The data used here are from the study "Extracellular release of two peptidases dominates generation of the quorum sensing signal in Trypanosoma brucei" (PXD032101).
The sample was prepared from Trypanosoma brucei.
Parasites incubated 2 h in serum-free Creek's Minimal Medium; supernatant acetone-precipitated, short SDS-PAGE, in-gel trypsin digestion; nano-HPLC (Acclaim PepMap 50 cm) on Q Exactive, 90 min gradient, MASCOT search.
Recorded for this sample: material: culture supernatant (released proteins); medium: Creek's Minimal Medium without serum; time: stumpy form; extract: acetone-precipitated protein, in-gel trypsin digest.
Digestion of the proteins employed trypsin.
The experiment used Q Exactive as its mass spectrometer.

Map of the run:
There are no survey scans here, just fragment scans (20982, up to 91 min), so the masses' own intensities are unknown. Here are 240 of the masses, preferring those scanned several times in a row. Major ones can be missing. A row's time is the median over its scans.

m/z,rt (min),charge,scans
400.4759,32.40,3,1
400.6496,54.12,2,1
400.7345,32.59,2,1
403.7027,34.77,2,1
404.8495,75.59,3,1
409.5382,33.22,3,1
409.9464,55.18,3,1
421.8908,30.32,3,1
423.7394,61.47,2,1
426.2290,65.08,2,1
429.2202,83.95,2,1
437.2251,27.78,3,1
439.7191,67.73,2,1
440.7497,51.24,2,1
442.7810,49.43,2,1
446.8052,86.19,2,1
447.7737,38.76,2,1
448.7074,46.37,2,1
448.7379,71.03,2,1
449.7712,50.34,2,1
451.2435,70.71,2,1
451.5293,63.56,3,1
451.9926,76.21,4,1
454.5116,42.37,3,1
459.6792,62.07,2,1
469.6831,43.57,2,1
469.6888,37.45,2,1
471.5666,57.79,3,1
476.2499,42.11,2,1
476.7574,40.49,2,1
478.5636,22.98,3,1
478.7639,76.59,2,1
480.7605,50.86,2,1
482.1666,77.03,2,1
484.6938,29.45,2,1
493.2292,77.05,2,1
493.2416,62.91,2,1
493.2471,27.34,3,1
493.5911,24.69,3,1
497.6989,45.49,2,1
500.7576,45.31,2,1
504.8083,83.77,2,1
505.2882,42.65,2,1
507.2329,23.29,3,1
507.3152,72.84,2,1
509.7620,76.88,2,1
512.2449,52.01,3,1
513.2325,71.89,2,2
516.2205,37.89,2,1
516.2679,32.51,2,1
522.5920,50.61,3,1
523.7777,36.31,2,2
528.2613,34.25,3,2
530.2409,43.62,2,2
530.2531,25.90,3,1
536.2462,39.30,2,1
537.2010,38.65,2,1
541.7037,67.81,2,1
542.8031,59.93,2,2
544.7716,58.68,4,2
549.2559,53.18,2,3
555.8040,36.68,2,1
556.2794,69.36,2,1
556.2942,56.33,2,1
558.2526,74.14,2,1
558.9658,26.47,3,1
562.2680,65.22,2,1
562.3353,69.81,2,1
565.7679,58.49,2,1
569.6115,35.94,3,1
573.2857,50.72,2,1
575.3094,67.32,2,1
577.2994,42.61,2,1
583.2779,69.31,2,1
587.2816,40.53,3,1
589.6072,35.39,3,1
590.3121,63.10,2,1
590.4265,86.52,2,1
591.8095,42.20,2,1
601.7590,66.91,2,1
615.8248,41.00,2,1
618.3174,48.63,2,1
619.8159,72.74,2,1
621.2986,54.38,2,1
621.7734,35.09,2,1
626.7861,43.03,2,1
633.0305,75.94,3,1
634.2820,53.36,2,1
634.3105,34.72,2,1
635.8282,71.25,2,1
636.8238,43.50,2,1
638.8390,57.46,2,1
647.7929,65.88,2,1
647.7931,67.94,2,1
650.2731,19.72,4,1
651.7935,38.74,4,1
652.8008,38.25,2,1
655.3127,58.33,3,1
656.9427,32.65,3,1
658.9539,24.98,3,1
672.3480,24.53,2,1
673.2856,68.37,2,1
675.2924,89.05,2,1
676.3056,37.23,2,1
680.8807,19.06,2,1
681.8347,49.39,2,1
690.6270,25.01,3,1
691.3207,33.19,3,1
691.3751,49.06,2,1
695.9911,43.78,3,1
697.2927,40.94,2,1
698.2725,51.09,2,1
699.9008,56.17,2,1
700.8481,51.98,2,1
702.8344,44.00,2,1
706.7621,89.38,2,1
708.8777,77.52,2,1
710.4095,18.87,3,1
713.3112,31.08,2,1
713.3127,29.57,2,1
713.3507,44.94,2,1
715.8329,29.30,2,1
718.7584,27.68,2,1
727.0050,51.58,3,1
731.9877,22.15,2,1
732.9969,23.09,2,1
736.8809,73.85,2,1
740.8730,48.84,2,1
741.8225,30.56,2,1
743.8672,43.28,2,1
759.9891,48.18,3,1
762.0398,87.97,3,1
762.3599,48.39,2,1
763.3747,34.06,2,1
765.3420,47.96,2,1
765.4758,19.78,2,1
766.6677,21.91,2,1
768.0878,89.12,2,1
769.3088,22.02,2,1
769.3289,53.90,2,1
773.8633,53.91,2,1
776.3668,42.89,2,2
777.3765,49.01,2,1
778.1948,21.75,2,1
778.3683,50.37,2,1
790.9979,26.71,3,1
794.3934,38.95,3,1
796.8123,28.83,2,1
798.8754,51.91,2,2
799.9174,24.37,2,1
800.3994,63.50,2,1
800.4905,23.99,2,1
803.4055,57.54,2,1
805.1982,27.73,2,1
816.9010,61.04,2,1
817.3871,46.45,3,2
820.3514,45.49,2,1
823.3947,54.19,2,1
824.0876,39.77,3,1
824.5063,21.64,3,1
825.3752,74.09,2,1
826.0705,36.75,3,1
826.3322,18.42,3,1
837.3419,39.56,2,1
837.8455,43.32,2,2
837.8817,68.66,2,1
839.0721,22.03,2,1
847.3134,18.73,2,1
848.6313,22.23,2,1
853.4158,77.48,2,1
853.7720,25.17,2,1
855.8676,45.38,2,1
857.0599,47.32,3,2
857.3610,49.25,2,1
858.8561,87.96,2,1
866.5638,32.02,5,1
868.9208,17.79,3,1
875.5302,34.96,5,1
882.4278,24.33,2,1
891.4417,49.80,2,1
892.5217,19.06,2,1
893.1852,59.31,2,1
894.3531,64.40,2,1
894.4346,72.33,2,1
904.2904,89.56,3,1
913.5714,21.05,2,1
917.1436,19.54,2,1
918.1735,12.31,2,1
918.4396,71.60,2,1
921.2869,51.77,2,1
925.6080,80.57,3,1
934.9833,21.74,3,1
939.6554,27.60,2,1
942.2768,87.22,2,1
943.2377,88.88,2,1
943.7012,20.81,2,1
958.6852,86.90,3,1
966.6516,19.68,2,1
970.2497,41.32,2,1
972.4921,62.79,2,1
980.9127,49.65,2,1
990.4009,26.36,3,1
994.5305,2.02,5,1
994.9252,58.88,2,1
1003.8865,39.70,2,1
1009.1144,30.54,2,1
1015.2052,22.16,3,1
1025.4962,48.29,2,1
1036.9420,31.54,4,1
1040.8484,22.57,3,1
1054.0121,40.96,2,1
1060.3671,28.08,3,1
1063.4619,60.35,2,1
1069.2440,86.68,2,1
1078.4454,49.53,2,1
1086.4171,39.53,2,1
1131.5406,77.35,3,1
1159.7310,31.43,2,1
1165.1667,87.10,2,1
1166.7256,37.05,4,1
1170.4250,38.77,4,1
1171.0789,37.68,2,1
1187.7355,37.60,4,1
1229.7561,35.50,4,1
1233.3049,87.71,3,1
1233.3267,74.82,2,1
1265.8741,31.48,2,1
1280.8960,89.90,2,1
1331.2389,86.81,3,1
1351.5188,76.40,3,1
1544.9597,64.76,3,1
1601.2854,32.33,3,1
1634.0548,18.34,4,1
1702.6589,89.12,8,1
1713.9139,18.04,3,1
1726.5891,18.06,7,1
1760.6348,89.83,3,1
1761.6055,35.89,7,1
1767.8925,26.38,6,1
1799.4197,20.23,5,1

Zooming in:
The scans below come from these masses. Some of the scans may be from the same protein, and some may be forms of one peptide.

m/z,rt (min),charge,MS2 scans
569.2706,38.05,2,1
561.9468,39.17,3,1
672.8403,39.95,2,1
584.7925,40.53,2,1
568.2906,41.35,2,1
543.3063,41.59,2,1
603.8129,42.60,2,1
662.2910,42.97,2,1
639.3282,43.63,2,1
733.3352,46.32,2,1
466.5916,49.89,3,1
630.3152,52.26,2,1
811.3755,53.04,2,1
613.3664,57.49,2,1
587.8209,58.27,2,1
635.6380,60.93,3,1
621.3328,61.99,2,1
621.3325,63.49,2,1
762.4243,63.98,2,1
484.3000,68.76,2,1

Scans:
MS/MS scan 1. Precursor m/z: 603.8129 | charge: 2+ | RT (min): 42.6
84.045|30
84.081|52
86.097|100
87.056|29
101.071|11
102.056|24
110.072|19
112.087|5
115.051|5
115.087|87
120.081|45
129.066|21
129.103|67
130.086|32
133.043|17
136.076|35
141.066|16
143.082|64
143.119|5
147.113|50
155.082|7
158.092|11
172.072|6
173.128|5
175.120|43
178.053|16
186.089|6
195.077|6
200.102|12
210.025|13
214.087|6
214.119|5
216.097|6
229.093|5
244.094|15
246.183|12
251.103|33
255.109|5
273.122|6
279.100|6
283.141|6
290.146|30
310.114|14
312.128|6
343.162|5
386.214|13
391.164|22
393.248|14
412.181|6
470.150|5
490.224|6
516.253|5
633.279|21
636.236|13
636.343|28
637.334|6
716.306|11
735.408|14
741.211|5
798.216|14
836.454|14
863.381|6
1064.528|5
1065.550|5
Peptide: AAGGNTVNEFVK (90%)
Fragment matches: immonium E-H2O = 84.045; immonium K-NH3 = 84.081; immonium N = 87.056; immonium E = 102.056; a2 = 115.087; immonium F = 120.081; y1-H2O = 129.103; y1-NH3 = 130.086; b2 = 143.082; y1 = 147.113; int. AGG = 186.089; b3 = 200.102; int. GGN = 229.093; y2 = 246.183; int. GNT-H2O = 255.109; int. GNT = 273.122; int. VNE = 343.162; int. NEF = 391.164; y3 = 393.248; y5 = 636.343; y6 = 735.408; y7 = 836.454; y10 = 1064.528

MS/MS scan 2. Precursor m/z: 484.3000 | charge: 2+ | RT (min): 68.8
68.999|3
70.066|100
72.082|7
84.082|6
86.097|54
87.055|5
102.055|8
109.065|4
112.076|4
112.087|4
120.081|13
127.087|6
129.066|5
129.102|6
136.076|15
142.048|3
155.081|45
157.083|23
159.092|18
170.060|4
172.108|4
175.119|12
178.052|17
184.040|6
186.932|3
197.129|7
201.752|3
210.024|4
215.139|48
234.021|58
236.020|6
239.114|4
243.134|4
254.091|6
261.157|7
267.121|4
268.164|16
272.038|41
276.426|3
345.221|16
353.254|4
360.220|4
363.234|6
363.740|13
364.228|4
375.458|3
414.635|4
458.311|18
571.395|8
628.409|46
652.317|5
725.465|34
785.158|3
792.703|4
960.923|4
Peptide: ELPGLILGR (98%)
Fragment matches: immonium P = 70.066; immonium L/I = 86.097; a1 = 102.055; immonium R-NH3 = 112.087; int. PG-CO = 127.087; int. PG = 155.081; y1 = 175.119; a2 = 215.139; b2 = 243.134; int. LPG = 268.164; y3 = 345.221; y7^2 = 363.234; y4 = 458.311; y5 = 571.395; y6 = 628.409; y7 = 725.465

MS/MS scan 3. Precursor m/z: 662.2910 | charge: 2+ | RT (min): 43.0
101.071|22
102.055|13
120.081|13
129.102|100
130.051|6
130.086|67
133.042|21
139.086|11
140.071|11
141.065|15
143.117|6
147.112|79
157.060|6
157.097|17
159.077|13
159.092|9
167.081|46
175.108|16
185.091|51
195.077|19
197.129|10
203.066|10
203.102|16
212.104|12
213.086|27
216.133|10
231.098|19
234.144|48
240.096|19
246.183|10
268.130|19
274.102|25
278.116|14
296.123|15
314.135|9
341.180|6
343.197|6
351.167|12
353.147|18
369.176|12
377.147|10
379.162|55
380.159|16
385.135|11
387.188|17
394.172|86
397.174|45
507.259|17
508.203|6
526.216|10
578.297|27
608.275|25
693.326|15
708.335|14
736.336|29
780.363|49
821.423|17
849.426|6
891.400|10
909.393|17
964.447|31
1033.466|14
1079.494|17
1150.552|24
Peptide: [-17.0265]-QTTTESDALC[+57.0215]SK (99%)
Fragment matches: immonium Q = 101.071; immonium E = 102.055; y1-H2O = 129.102; y1-NH3 = 130.086; immonium C(cam) = 133.042; y1 = 147.112; int. TT-CO = 175.108; a2 = 185.091; b2-H2O = 195.077; int. SD = 203.066; int. TT = 203.102; b2 = 213.086; y2-H2O = 216.133; int. TE = 231.098; y2 = 234.144; int. SDA = 274.102; b3-H2O = 296.123; b3 = 314.135; y3-NH3 = 377.147; int. SDAL = 387.188; y3 = 394.172; b4-H2O = 397.174; y4 = 507.259; b5-H2O = 526.216; y5 = 578.297; y6 = 693.326; y7 = 780.363; y8-H2O = 891.400; y8 = 909.393

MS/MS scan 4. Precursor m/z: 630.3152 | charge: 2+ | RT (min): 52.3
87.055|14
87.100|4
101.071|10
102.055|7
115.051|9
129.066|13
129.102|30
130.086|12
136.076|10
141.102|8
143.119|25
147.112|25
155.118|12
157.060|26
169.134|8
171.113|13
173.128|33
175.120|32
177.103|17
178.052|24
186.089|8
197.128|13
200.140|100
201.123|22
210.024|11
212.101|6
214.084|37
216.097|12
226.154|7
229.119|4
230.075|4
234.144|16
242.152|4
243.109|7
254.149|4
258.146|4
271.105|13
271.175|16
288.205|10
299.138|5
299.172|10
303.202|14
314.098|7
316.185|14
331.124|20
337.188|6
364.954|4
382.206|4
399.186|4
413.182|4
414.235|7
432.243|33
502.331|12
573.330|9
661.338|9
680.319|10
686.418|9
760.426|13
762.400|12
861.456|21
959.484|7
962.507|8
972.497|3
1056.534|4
Peptide: [+27.9949]-GAGGQTEETIIR (80%)
Fragment matches: immonium Q = 101.071; immonium E = 102.055; a2 = 129.066; b2 = 157.060; y1 = 175.120; a3 = 186.089; b3 = 214.084; a4 = 243.109; b4 = 271.105; y2-NH3 = 271.175; y2 = 288.205; y4 = 502.331; y6 = 760.426; y7 = 861.456; y8-NH3 = 972.497

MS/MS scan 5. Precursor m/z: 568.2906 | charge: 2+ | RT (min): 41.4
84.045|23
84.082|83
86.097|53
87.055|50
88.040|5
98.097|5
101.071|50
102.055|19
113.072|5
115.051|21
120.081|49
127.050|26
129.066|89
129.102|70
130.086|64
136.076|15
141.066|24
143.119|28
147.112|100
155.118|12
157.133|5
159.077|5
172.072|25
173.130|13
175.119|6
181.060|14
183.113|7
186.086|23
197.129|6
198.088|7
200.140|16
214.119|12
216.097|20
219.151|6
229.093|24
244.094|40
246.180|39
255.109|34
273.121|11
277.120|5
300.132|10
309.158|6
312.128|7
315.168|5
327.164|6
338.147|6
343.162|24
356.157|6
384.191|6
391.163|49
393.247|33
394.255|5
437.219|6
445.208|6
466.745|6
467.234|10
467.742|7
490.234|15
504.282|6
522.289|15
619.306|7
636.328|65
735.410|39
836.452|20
Relative to scan 1, the neutral mass is about 71.04 Da lighter. Recurring here: scan 1's y1, y2, y3, y5, y6 and y7.
Peptide: AGGNTVNEFVK (99%)
Fragment matches: immonium E-H2O = 84.045; immonium K-NH3 = 84.082; immonium N = 87.055; a2 = 101.071; immonium E = 102.055; int. GG = 115.051; immonium F = 120.081; b2 = 129.066; y1-H2O = 129.102; y1-NH3 = 130.086; y1 = 147.112; int. GN = 172.072; b3 = 186.086; int. NT-H2O = 198.088; int. VN = 214.119; int. NT = 216.097; int. GGN = 229.093; int. NE = 244.094; y2 = 246.180; b4 = 300.132; int. NTV = 315.168; int. VNE = 343.162; y3 = 393.247; y8-H2O^2 = 466.745; y8-NH3^2 = 467.234; y4-H2O = 504.282; y4 = 522.289; y5-NH3 = 619.306; y5 = 636.328; y6 = 735.410; y7 = 836.452

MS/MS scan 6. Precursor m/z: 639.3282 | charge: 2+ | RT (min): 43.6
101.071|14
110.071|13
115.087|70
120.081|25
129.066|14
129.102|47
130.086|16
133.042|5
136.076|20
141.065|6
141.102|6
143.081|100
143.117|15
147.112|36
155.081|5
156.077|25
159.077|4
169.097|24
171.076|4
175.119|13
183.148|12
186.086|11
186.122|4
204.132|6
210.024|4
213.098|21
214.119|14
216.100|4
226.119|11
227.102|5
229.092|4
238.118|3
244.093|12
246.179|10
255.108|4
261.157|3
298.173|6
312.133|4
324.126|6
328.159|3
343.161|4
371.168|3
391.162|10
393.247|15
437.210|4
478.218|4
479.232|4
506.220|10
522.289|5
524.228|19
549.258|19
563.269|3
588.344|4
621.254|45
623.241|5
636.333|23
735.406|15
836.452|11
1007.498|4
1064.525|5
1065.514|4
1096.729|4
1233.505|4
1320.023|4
Against scan 1, this peptide measures about 71.03 Da heavier. The peaks in common include that scan's b2, y1, y2, y3, y5, y6, y7 and y10.
Peptide: AAAGGNTVNEFVK (99%)
Fragment matches: int. AG-CO = 101.071; a2 = 115.087; immonium F = 120.081; int. AG = 129.066; y1-H2O = 129.102; y1-NH3 = 130.086; b2 = 143.081; y1 = 147.112; int. AGG = 186.086; a3 = 186.122; b3 = 214.119; int. GGN = 229.092; int. NE = 244.093; y2 = 246.179; b5 = 328.159; int. VNE = 343.161; int. NEF = 391.162; y3 = 393.247; y4 = 522.289; y5 = 636.333; y6 = 735.406; y7 = 836.452; y9 = 1007.498; y10 = 1064.525

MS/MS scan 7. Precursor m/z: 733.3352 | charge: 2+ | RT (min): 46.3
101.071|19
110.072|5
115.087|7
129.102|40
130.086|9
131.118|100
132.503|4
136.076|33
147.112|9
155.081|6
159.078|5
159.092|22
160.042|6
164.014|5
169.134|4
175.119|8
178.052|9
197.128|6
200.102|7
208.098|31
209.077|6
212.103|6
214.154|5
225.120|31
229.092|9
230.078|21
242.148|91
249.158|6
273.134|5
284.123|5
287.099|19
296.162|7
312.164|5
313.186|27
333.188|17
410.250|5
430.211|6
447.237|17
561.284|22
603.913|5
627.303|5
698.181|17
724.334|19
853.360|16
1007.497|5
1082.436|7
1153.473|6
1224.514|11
Peptide: LQAANDEYNNWK (99%)
Fragment matches: immonium Q = 101.071; y1-H2O = 129.102; y1-NH3 = 130.086; immonium Y = 136.076; y1 = 147.112; immonium W = 159.092; int. QA = 200.102; a2 = 214.154; b2-NH3 = 225.120; int. NN = 229.092; b2 = 242.148; b3-NH3 = 296.162; b3 = 313.186; y2 = 333.188; y3-NH3 = 430.211; y3 = 447.237; y4 = 561.284; y5 = 724.334; y6 = 853.360; y8 = 1082.436; y9 = 1153.473; y10 = 1224.514

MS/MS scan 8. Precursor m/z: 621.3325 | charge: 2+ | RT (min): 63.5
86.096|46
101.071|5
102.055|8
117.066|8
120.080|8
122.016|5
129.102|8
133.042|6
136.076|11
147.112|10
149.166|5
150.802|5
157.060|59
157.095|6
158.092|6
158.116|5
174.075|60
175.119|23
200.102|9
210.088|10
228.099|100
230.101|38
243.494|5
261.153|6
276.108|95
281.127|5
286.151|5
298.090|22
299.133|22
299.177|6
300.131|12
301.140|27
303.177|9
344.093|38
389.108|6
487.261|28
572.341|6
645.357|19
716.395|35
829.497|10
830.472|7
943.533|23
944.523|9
Peptide: [+27.9949]-QAANLAQTLQR (90%)
Fragment matches: immonium L/I = 86.096; immonium Q = 101.071; b1 = 157.060; y1-NH3 = 158.092; y1 = 175.119; a2 = 200.102; b2-H2O = 210.088; b2 = 228.099; b3-H2O = 281.127; y2-NH3 = 286.151; b3 = 299.133; y2 = 303.177; y5 = 645.357; y6 = 716.395; y7 = 829.497; y8 = 943.533

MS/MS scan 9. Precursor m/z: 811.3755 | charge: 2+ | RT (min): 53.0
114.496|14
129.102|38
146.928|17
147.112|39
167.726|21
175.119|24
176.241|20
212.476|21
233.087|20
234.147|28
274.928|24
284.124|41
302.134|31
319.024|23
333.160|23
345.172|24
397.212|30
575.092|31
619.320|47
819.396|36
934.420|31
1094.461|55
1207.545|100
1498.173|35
Peptide: ETALLC[+57.0215]DAESSAAQR (99%)
Fragment matches: y1 = 175.119; b3-H2O = 284.124; b3 = 302.134; b4-H2O = 397.212; y6 = 619.320; y8 = 819.396; y9 = 934.420; y10 = 1094.461; y11 = 1207.545

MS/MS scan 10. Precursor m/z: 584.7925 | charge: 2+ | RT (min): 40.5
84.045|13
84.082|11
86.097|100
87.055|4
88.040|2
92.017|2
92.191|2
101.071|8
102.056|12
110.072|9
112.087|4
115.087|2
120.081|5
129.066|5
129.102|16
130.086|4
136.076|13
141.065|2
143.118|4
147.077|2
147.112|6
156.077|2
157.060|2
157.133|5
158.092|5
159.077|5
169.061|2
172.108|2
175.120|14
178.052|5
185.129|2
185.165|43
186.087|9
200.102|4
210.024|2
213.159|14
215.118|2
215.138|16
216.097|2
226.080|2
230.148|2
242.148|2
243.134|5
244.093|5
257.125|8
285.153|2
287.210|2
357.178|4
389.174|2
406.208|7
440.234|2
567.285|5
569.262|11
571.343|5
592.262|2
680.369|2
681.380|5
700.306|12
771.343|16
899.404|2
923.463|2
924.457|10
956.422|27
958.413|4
Peptide: LVGQAMYSSGR (98%)
Fragment matches: immonium Q-NH3 = 84.045; immonium L/I = 86.097; immonium Q = 101.071; immonium R-NH3 = 112.087; immonium Y = 136.076; y1-NH3 = 158.092; int. QA-CO = 172.108; y1 = 175.120; a2 = 185.165; int. GQ = 186.087; int. QA = 200.102; b2 = 213.159; int. GQA = 257.125; int. VGQ = 285.153; y4-NH3 = 389.174; y4 = 406.208; y5 = 569.262; y6 = 700.306; y7 = 771.343; y8 = 899.404; y9 = 956.422

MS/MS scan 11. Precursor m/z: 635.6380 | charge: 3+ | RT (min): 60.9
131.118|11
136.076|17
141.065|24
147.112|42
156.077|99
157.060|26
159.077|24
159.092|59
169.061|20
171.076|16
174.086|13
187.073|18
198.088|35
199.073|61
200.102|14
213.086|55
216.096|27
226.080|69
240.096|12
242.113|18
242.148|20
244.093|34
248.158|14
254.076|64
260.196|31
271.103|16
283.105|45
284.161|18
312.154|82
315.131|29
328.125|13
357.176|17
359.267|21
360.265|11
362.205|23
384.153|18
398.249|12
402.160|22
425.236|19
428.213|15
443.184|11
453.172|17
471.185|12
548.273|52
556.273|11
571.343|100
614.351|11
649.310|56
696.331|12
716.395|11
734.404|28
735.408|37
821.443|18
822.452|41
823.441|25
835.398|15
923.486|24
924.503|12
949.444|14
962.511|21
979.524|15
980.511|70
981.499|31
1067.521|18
Peptide: IQDAQASIENWTGENTK (99%)
Fragment matches: y1 = 147.112; immonium W = 159.092; b2 = 242.148; y2 = 248.158; b3 = 357.176; y3 = 362.205; b4 = 428.213; y5 = 548.273; b5 = 556.273; y6 = 649.310; b7-H2O = 696.331; y7 = 835.398; y8 = 949.444

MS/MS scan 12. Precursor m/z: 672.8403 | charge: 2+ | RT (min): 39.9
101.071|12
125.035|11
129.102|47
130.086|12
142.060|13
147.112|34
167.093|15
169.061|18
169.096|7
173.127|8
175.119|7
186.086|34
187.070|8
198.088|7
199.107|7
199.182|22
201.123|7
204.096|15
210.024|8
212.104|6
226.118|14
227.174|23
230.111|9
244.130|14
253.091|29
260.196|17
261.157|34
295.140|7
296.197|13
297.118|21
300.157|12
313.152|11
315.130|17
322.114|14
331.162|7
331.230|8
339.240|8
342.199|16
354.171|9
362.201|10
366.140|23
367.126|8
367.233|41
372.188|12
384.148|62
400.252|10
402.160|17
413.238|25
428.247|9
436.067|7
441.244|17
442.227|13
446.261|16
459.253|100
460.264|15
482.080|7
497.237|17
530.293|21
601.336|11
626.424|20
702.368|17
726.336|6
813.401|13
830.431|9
Peptide: [+27.9949]-TGQSLQTAAPTNK (90%)
Fragment matches: immonium Q = 101.071; y1-H2O = 129.102; y1-NH3 = 130.086; y1 = 147.112; b2-H2O = 169.061; int. AP = 169.096; int. SL-CO = 173.127; int. GQ = 186.086; b2 = 187.070; int. PT = 199.107; int. SL = 201.123; int. QT-H2O = 212.104; int. QT = 230.111; y2-NH3 = 244.130; y2 = 261.157; int. PTN-H2O = 295.140; b3-H2O = 297.118; int. PTN = 313.152; b3 = 315.130; y3 = 362.201; int. QTAA = 372.188; b4-H2O = 384.148; b4 = 402.160; y4-H2O = 441.244; y4-NH3 = 442.227; y4 = 459.253; b5-H2O = 497.237; y5 = 530.293; y6 = 601.336; y7 = 702.368; b7-H2O = 726.336; y8-NH3 = 813.401; y8 = 830.431

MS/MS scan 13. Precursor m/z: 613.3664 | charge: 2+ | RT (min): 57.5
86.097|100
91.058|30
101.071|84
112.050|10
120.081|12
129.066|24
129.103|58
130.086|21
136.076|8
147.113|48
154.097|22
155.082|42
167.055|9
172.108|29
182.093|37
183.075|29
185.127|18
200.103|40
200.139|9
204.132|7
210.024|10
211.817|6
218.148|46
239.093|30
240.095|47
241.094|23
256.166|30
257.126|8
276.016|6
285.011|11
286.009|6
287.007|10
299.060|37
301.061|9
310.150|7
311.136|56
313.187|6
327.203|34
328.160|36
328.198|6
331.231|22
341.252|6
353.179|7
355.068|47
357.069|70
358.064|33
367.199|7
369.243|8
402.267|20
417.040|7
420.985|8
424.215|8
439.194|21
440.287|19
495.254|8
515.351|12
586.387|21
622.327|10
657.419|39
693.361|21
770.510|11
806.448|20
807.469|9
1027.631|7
Peptide: QAQQLAALALAK (99%)
Fragment matches: immonium L/I = 86.097; a1 = 101.071; y1-H2O = 129.103; y1-NH3 = 130.086; y1 = 147.113; a2 = 172.108; b2-H2O = 182.093; b2-NH3 = 183.075; int. LA = 185.127; b2 = 200.103; y2-H2O = 200.139; y2 = 218.148; int. LAA = 256.166; b3-H2O = 310.150; b3-NH3 = 311.136; int. QLA = 313.187; int. AALA = 327.203; b3 = 328.160; y3 = 331.231; y4 = 402.267; b4-NH3 = 439.194; y5 = 515.351; y6 = 586.387; b6-H2O = 622.327; y7 = 657.419; b7-H2O = 693.361; y8 = 770.510; b8-H2O = 806.448

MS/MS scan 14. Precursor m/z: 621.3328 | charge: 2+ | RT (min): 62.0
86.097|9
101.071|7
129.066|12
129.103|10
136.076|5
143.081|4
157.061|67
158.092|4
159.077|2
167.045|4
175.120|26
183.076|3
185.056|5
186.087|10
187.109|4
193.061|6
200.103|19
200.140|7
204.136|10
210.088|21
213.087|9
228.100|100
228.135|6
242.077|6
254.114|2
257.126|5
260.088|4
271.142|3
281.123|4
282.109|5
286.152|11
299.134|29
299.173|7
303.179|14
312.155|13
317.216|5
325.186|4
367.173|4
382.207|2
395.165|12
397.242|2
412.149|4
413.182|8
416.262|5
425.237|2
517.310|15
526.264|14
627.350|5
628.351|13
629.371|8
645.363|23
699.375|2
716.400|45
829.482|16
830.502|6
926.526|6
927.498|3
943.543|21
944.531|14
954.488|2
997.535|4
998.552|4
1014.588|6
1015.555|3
Same precursor as scan 8, but 2 min earlier. Recurring here: that scan's b2, b3, y1, y2, y5, y6, y7 and y8.
Peptide: [+27.9949]-QAANLAQTLQR (90%)
Fragment matches: immonium L/I = 86.097; immonium Q = 101.071; a1 = 129.066; int. AA = 143.081; b1 = 157.061; y1-NH3 = 158.092; y1 = 175.120; int. AN = 186.087; a2 = 200.103; int. NL-CO = 200.140; b2-H2O = 210.088; b2 = 228.100; int. NL = 228.135; int. AAN = 257.126; a3 = 271.142; b3-H2O = 281.123; b3-NH3 = 282.109; y2-NH3 = 286.152; b3 = 299.134; int. ANL = 299.173; y2 = 303.179; b4-H2O = 395.165; b4 = 413.182; y3 = 416.262; y4 = 517.310; b5 = 526.264; y5-H2O = 627.350; y5-NH3 = 628.351; y5 = 645.363; y6-NH3 = 699.375; y6 = 716.400; y7 = 829.482; y8 = 943.543; y9-NH3 = 997.535; y9 = 1014.588

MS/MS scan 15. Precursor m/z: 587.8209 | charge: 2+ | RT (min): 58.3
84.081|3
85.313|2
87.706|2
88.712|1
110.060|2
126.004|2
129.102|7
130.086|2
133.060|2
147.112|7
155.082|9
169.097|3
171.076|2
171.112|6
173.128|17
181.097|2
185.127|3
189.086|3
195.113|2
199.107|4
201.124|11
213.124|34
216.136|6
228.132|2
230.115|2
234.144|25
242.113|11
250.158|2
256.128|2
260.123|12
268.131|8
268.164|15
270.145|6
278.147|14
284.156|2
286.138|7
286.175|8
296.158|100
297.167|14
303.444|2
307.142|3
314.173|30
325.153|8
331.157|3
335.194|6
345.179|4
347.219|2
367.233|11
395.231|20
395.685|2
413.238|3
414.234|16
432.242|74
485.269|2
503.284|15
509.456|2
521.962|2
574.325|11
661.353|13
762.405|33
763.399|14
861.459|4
Peptide: [+27.9949]-LATVTSAAPTSK (90%)
Fragment matches: immonium K-NH3 = 84.081; y1-H2O = 129.102; y1-NH3 = 130.086; y1 = 147.112; int. AP = 169.097; int. TS-H2O = 171.076; int. PT-CO = 171.112; int. TV-CO = 173.128; int. PT-H2O = 181.097; a2 = 185.127; int. TS = 189.086; b2-H2O = 195.113; int. PT = 199.107; int. TV = 201.124; b2 = 213.124; y2-H2O = 216.136; int. SAA = 230.115; y2 = 234.144; int. TSA-H2O = 242.113; int. TSA = 260.123; int. PTS-H2O = 268.131; int. APT = 270.145; int. PTS = 286.138; a3 = 286.175; b3-H2O = 296.158; b3 = 314.173; y3 = 335.194; b4-H2O = 395.231; b4 = 413.238; y4-H2O = 414.234; y4 = 432.242; y5-H2O = 485.269; y5 = 503.284; y6 = 574.325; y7 = 661.353; y8 = 762.405; y9 = 861.459

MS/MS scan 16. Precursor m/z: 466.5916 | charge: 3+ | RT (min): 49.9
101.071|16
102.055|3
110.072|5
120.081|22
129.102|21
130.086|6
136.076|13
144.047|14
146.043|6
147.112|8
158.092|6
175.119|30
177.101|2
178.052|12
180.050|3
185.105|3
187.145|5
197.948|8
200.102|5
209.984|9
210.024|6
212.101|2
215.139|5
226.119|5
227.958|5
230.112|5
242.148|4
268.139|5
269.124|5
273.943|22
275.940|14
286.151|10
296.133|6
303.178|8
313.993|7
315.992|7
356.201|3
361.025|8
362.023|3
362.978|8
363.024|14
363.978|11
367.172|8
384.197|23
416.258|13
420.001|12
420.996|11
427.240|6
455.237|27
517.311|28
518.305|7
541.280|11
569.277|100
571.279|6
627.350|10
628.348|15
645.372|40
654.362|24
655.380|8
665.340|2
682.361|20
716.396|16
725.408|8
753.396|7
Against scan 14, this peptide measures about 156.10 Da heavier. Shared peaks include scan 14's y1, y2, y3, y4, y5 and y6. Shifted by that mass: that scan's b2 to 384.197 (b3 here), b3 to 455.237 (b4 here), b4 to 569.277 (b5 here), b5 to 682.361 (b6 here).
Peptide: [+27.9949]-RQAANLAQTLQR (85%)
Fragment matches: immonium Q = 101.071; y1-NH3 = 158.092; y1 = 175.119; b1 = 185.105; int. TL-CO = 187.145; int. QA = 200.102; int. QT-H2O = 212.101; int. TL = 215.139; int. QT = 230.112; int. LQ = 242.148; y2-NH3 = 286.151; b2-NH3 = 296.133; y2 = 303.178; a3 = 356.201; b3-NH3 = 367.172; b3 = 384.197; y3 = 416.258; a4 = 427.240; b4 = 455.237; y4 = 517.311; a5 = 541.280; b5 = 569.277; y5-H2O = 627.350; y5-NH3 = 628.348; y5 = 645.372; a6 = 654.362; b6-NH3 = 665.340; b6 = 682.361; y6 = 716.396; a7 = 725.408; b7 = 753.396

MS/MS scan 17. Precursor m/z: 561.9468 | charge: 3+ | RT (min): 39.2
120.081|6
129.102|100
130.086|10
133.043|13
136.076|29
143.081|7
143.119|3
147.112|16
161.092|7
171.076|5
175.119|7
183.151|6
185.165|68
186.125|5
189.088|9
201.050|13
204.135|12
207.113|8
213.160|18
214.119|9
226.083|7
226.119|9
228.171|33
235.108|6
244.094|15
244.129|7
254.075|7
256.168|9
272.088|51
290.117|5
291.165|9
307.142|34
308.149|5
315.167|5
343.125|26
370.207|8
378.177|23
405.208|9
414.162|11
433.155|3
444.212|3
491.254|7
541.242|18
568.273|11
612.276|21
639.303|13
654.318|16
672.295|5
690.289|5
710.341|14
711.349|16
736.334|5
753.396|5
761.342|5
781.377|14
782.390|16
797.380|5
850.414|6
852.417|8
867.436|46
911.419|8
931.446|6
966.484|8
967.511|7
Peptide: LVTSEDKEAVAYAC[+57.0215]K (99%)
Fragment matches: y1-H2O = 129.102; y1-NH3 = 130.086; immonium C(cam) = 133.043; immonium Y = 136.076; y1 = 147.112; a2 = 185.165; b2 = 213.160; y2-NH3 = 290.117; y2 = 307.142; y3 = 378.177; int. AVAY = 405.208; int. TSED = 433.155; y4 = 541.242; y5 = 612.276; y6 = 711.349; y13^2 = 736.334; y7 = 782.390; y8 = 911.419

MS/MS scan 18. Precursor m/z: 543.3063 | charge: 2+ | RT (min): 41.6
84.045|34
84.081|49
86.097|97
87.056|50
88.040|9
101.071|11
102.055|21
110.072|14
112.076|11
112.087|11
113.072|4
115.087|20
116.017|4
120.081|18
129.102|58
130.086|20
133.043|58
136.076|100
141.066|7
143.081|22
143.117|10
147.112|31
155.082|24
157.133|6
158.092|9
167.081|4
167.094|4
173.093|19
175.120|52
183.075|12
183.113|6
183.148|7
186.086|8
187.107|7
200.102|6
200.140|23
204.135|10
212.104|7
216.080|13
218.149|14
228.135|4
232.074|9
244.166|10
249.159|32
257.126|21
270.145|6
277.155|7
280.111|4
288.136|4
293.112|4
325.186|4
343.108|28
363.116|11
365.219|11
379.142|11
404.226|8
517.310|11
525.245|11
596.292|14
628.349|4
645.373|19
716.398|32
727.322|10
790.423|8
Compared with scan 8, this peptide measures about 156.05 Da lighter. Recurring here: scan 8's y1, y5 and y6. Moved by the same mass: that scan's b3 to 143.081 (b2 here).
Peptide: AANLAQTLQR (99%)
Fragment matches: immonium Q-NH3 = 84.045; immonium L/I = 86.097; immonium N = 87.056; immonium Q = 101.071; immonium R-NH3 = 112.087; a2 = 115.087; b2 = 143.081; y1-NH3 = 158.092; y1 = 175.120; b3 = 257.126; y4 = 517.310; y5-NH3 = 628.349; y5 = 645.373; y6 = 716.398

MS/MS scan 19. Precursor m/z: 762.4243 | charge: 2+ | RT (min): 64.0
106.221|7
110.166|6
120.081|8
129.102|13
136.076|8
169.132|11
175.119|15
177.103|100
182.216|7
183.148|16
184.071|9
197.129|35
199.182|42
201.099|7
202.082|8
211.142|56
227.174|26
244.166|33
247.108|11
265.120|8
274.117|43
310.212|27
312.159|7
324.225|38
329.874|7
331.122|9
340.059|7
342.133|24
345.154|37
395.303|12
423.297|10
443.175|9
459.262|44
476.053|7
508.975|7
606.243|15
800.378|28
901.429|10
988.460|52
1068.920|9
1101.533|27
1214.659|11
Peptide: VPLLISTPEDGVQR (99%)
Fragment matches: a2 = 169.132; y1 = 175.119; b2 = 197.129; b3 = 310.212; int. PLL = 324.225; b4 = 423.297; int. TPED = 443.175; y4 = 459.262; y7 = 800.378; y8 = 901.429; y9 = 988.460; y10 = 1101.533; y11 = 1214.659

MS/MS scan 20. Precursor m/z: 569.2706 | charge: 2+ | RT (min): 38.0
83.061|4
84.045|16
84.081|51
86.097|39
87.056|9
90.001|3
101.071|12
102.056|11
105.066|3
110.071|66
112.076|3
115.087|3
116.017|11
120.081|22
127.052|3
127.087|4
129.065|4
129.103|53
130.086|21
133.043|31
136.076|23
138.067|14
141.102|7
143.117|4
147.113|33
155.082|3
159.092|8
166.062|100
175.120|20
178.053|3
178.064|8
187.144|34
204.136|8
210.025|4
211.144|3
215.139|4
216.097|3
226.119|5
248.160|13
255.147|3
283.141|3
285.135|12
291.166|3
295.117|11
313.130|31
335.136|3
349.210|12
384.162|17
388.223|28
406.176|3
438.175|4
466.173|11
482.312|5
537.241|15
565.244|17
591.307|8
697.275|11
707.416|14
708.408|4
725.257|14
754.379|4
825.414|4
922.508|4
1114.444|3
Peptide: [+27.9949]-HFAYGNATTK (90%)
Fragment matches: immonium K-NH3 = 84.081; immonium N = 87.056; immonium H = 110.071; immonium F = 120.081; y1-H2O = 129.103; y1-NH3 = 130.086; immonium Y = 136.076; a1 = 138.067; y1 = 147.113; b1 = 166.062; y2 = 248.160; a2 = 285.135; b2-H2O = 295.117; b2 = 313.130; int. YGN = 335.136; y3 = 349.210; b3 = 384.162; int. AYGN = 406.176; y6 = 591.307; y7 = 754.379; y8 = 825.414

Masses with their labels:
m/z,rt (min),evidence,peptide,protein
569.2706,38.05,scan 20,[+27.9949]-HFAYGNATTK,Aminopeptidase (Q386F5)
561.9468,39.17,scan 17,LVTSEDKEAVAYAC[+57.0215]K,Aminopeptidase (Q386F5)
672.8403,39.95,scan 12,[+27.9949]-TGQSLQTAAPTNK,Variant surface glycoprotein AnTaT 1.1 (P06015)
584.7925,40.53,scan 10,LVGQAMYSSGR,Variant surface glycoprotein AnTaT 1.1 (P06015)
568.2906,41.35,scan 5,AGGNTVNEFVK,Variant surface glycoprotein AnTaT 1.1 (P06015)
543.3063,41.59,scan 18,AANLAQTLQR,Variant surface glycoprotein AnTaT 1.1 (P06015)
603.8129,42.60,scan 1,AAGGNTVNEFVK,Variant surface glycoprotein AnTaT 1.1 (P06015)
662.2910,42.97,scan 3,[-17.0265]-QTTTESDALC[+57.0215]SK,Variant surface glycoprotein AnTaT 1.1 (P06015)
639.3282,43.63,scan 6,AAAGGNTVNEFVK,Variant surface glycoprotein AnTaT 1.1 (P06015)
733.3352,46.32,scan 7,LQAANDEYNNWK,Variant surface glycoprotein AnTaT 1.1 (P06015)
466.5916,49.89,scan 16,[+27.9949]-RQAANLAQTLQR,Variant surface glycoprotein AnTaT 1.1 (P06015)
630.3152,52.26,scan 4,[+27.9949]-GAGGQTEETIIR (uncertain),"Aminopeptidase (Q386F5), if the peptide is right"
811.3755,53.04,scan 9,ETALLC[+57.0215]DAESSAAQR,Aminopeptidase (Q386F5)
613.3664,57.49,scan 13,QAQQLAALALAK,Variant surface glycoprotein AnTaT 1.1 (P06015)
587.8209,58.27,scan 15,[+27.9949]-LATVTSAAPTSK,Variant surface glycoprotein AnTaT 1.1 (P06015)
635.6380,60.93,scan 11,IQDAQASIENWTGENTK,Variant surface glycoprotein AnTaT 1.1 (P06015)
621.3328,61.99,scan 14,[+27.9949]-QAANLAQTLQR,Variant surface glycoprotein AnTaT 1.1 (P06015)
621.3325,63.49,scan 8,[+27.9949]-QAANLAQTLQR,Variant surface glycoprotein AnTaT 1.1 (P06015)
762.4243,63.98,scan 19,VPLLISTPEDGVQR,Aminopeptidase (Q386F5)
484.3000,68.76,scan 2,ELPGLILGR,Aminopeptidase (Q386F5)

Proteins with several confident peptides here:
- Scans 1, 3, 5, 6, 7, 8, 10, 11, 12, 13, 14, 15, 16 and 18: 13 peptides of Variant surface glycoprotein AnTaT 1.1 (P06015). These scans cover residues 53-64, 74-85, 104-131, 157-169, 243-255, 271-282, 298-309 and 392-403 of its 503 residues.
- Scans 2, 9, 17, 19 and 20: 5 peptides of Aminopeptidase (Tb11.02.1070, Q386F5). These scans cover residues 292-306, 430-439, 504-517, 672-686 and 797-805 of its 871 residues. Scan 4 may belong here too.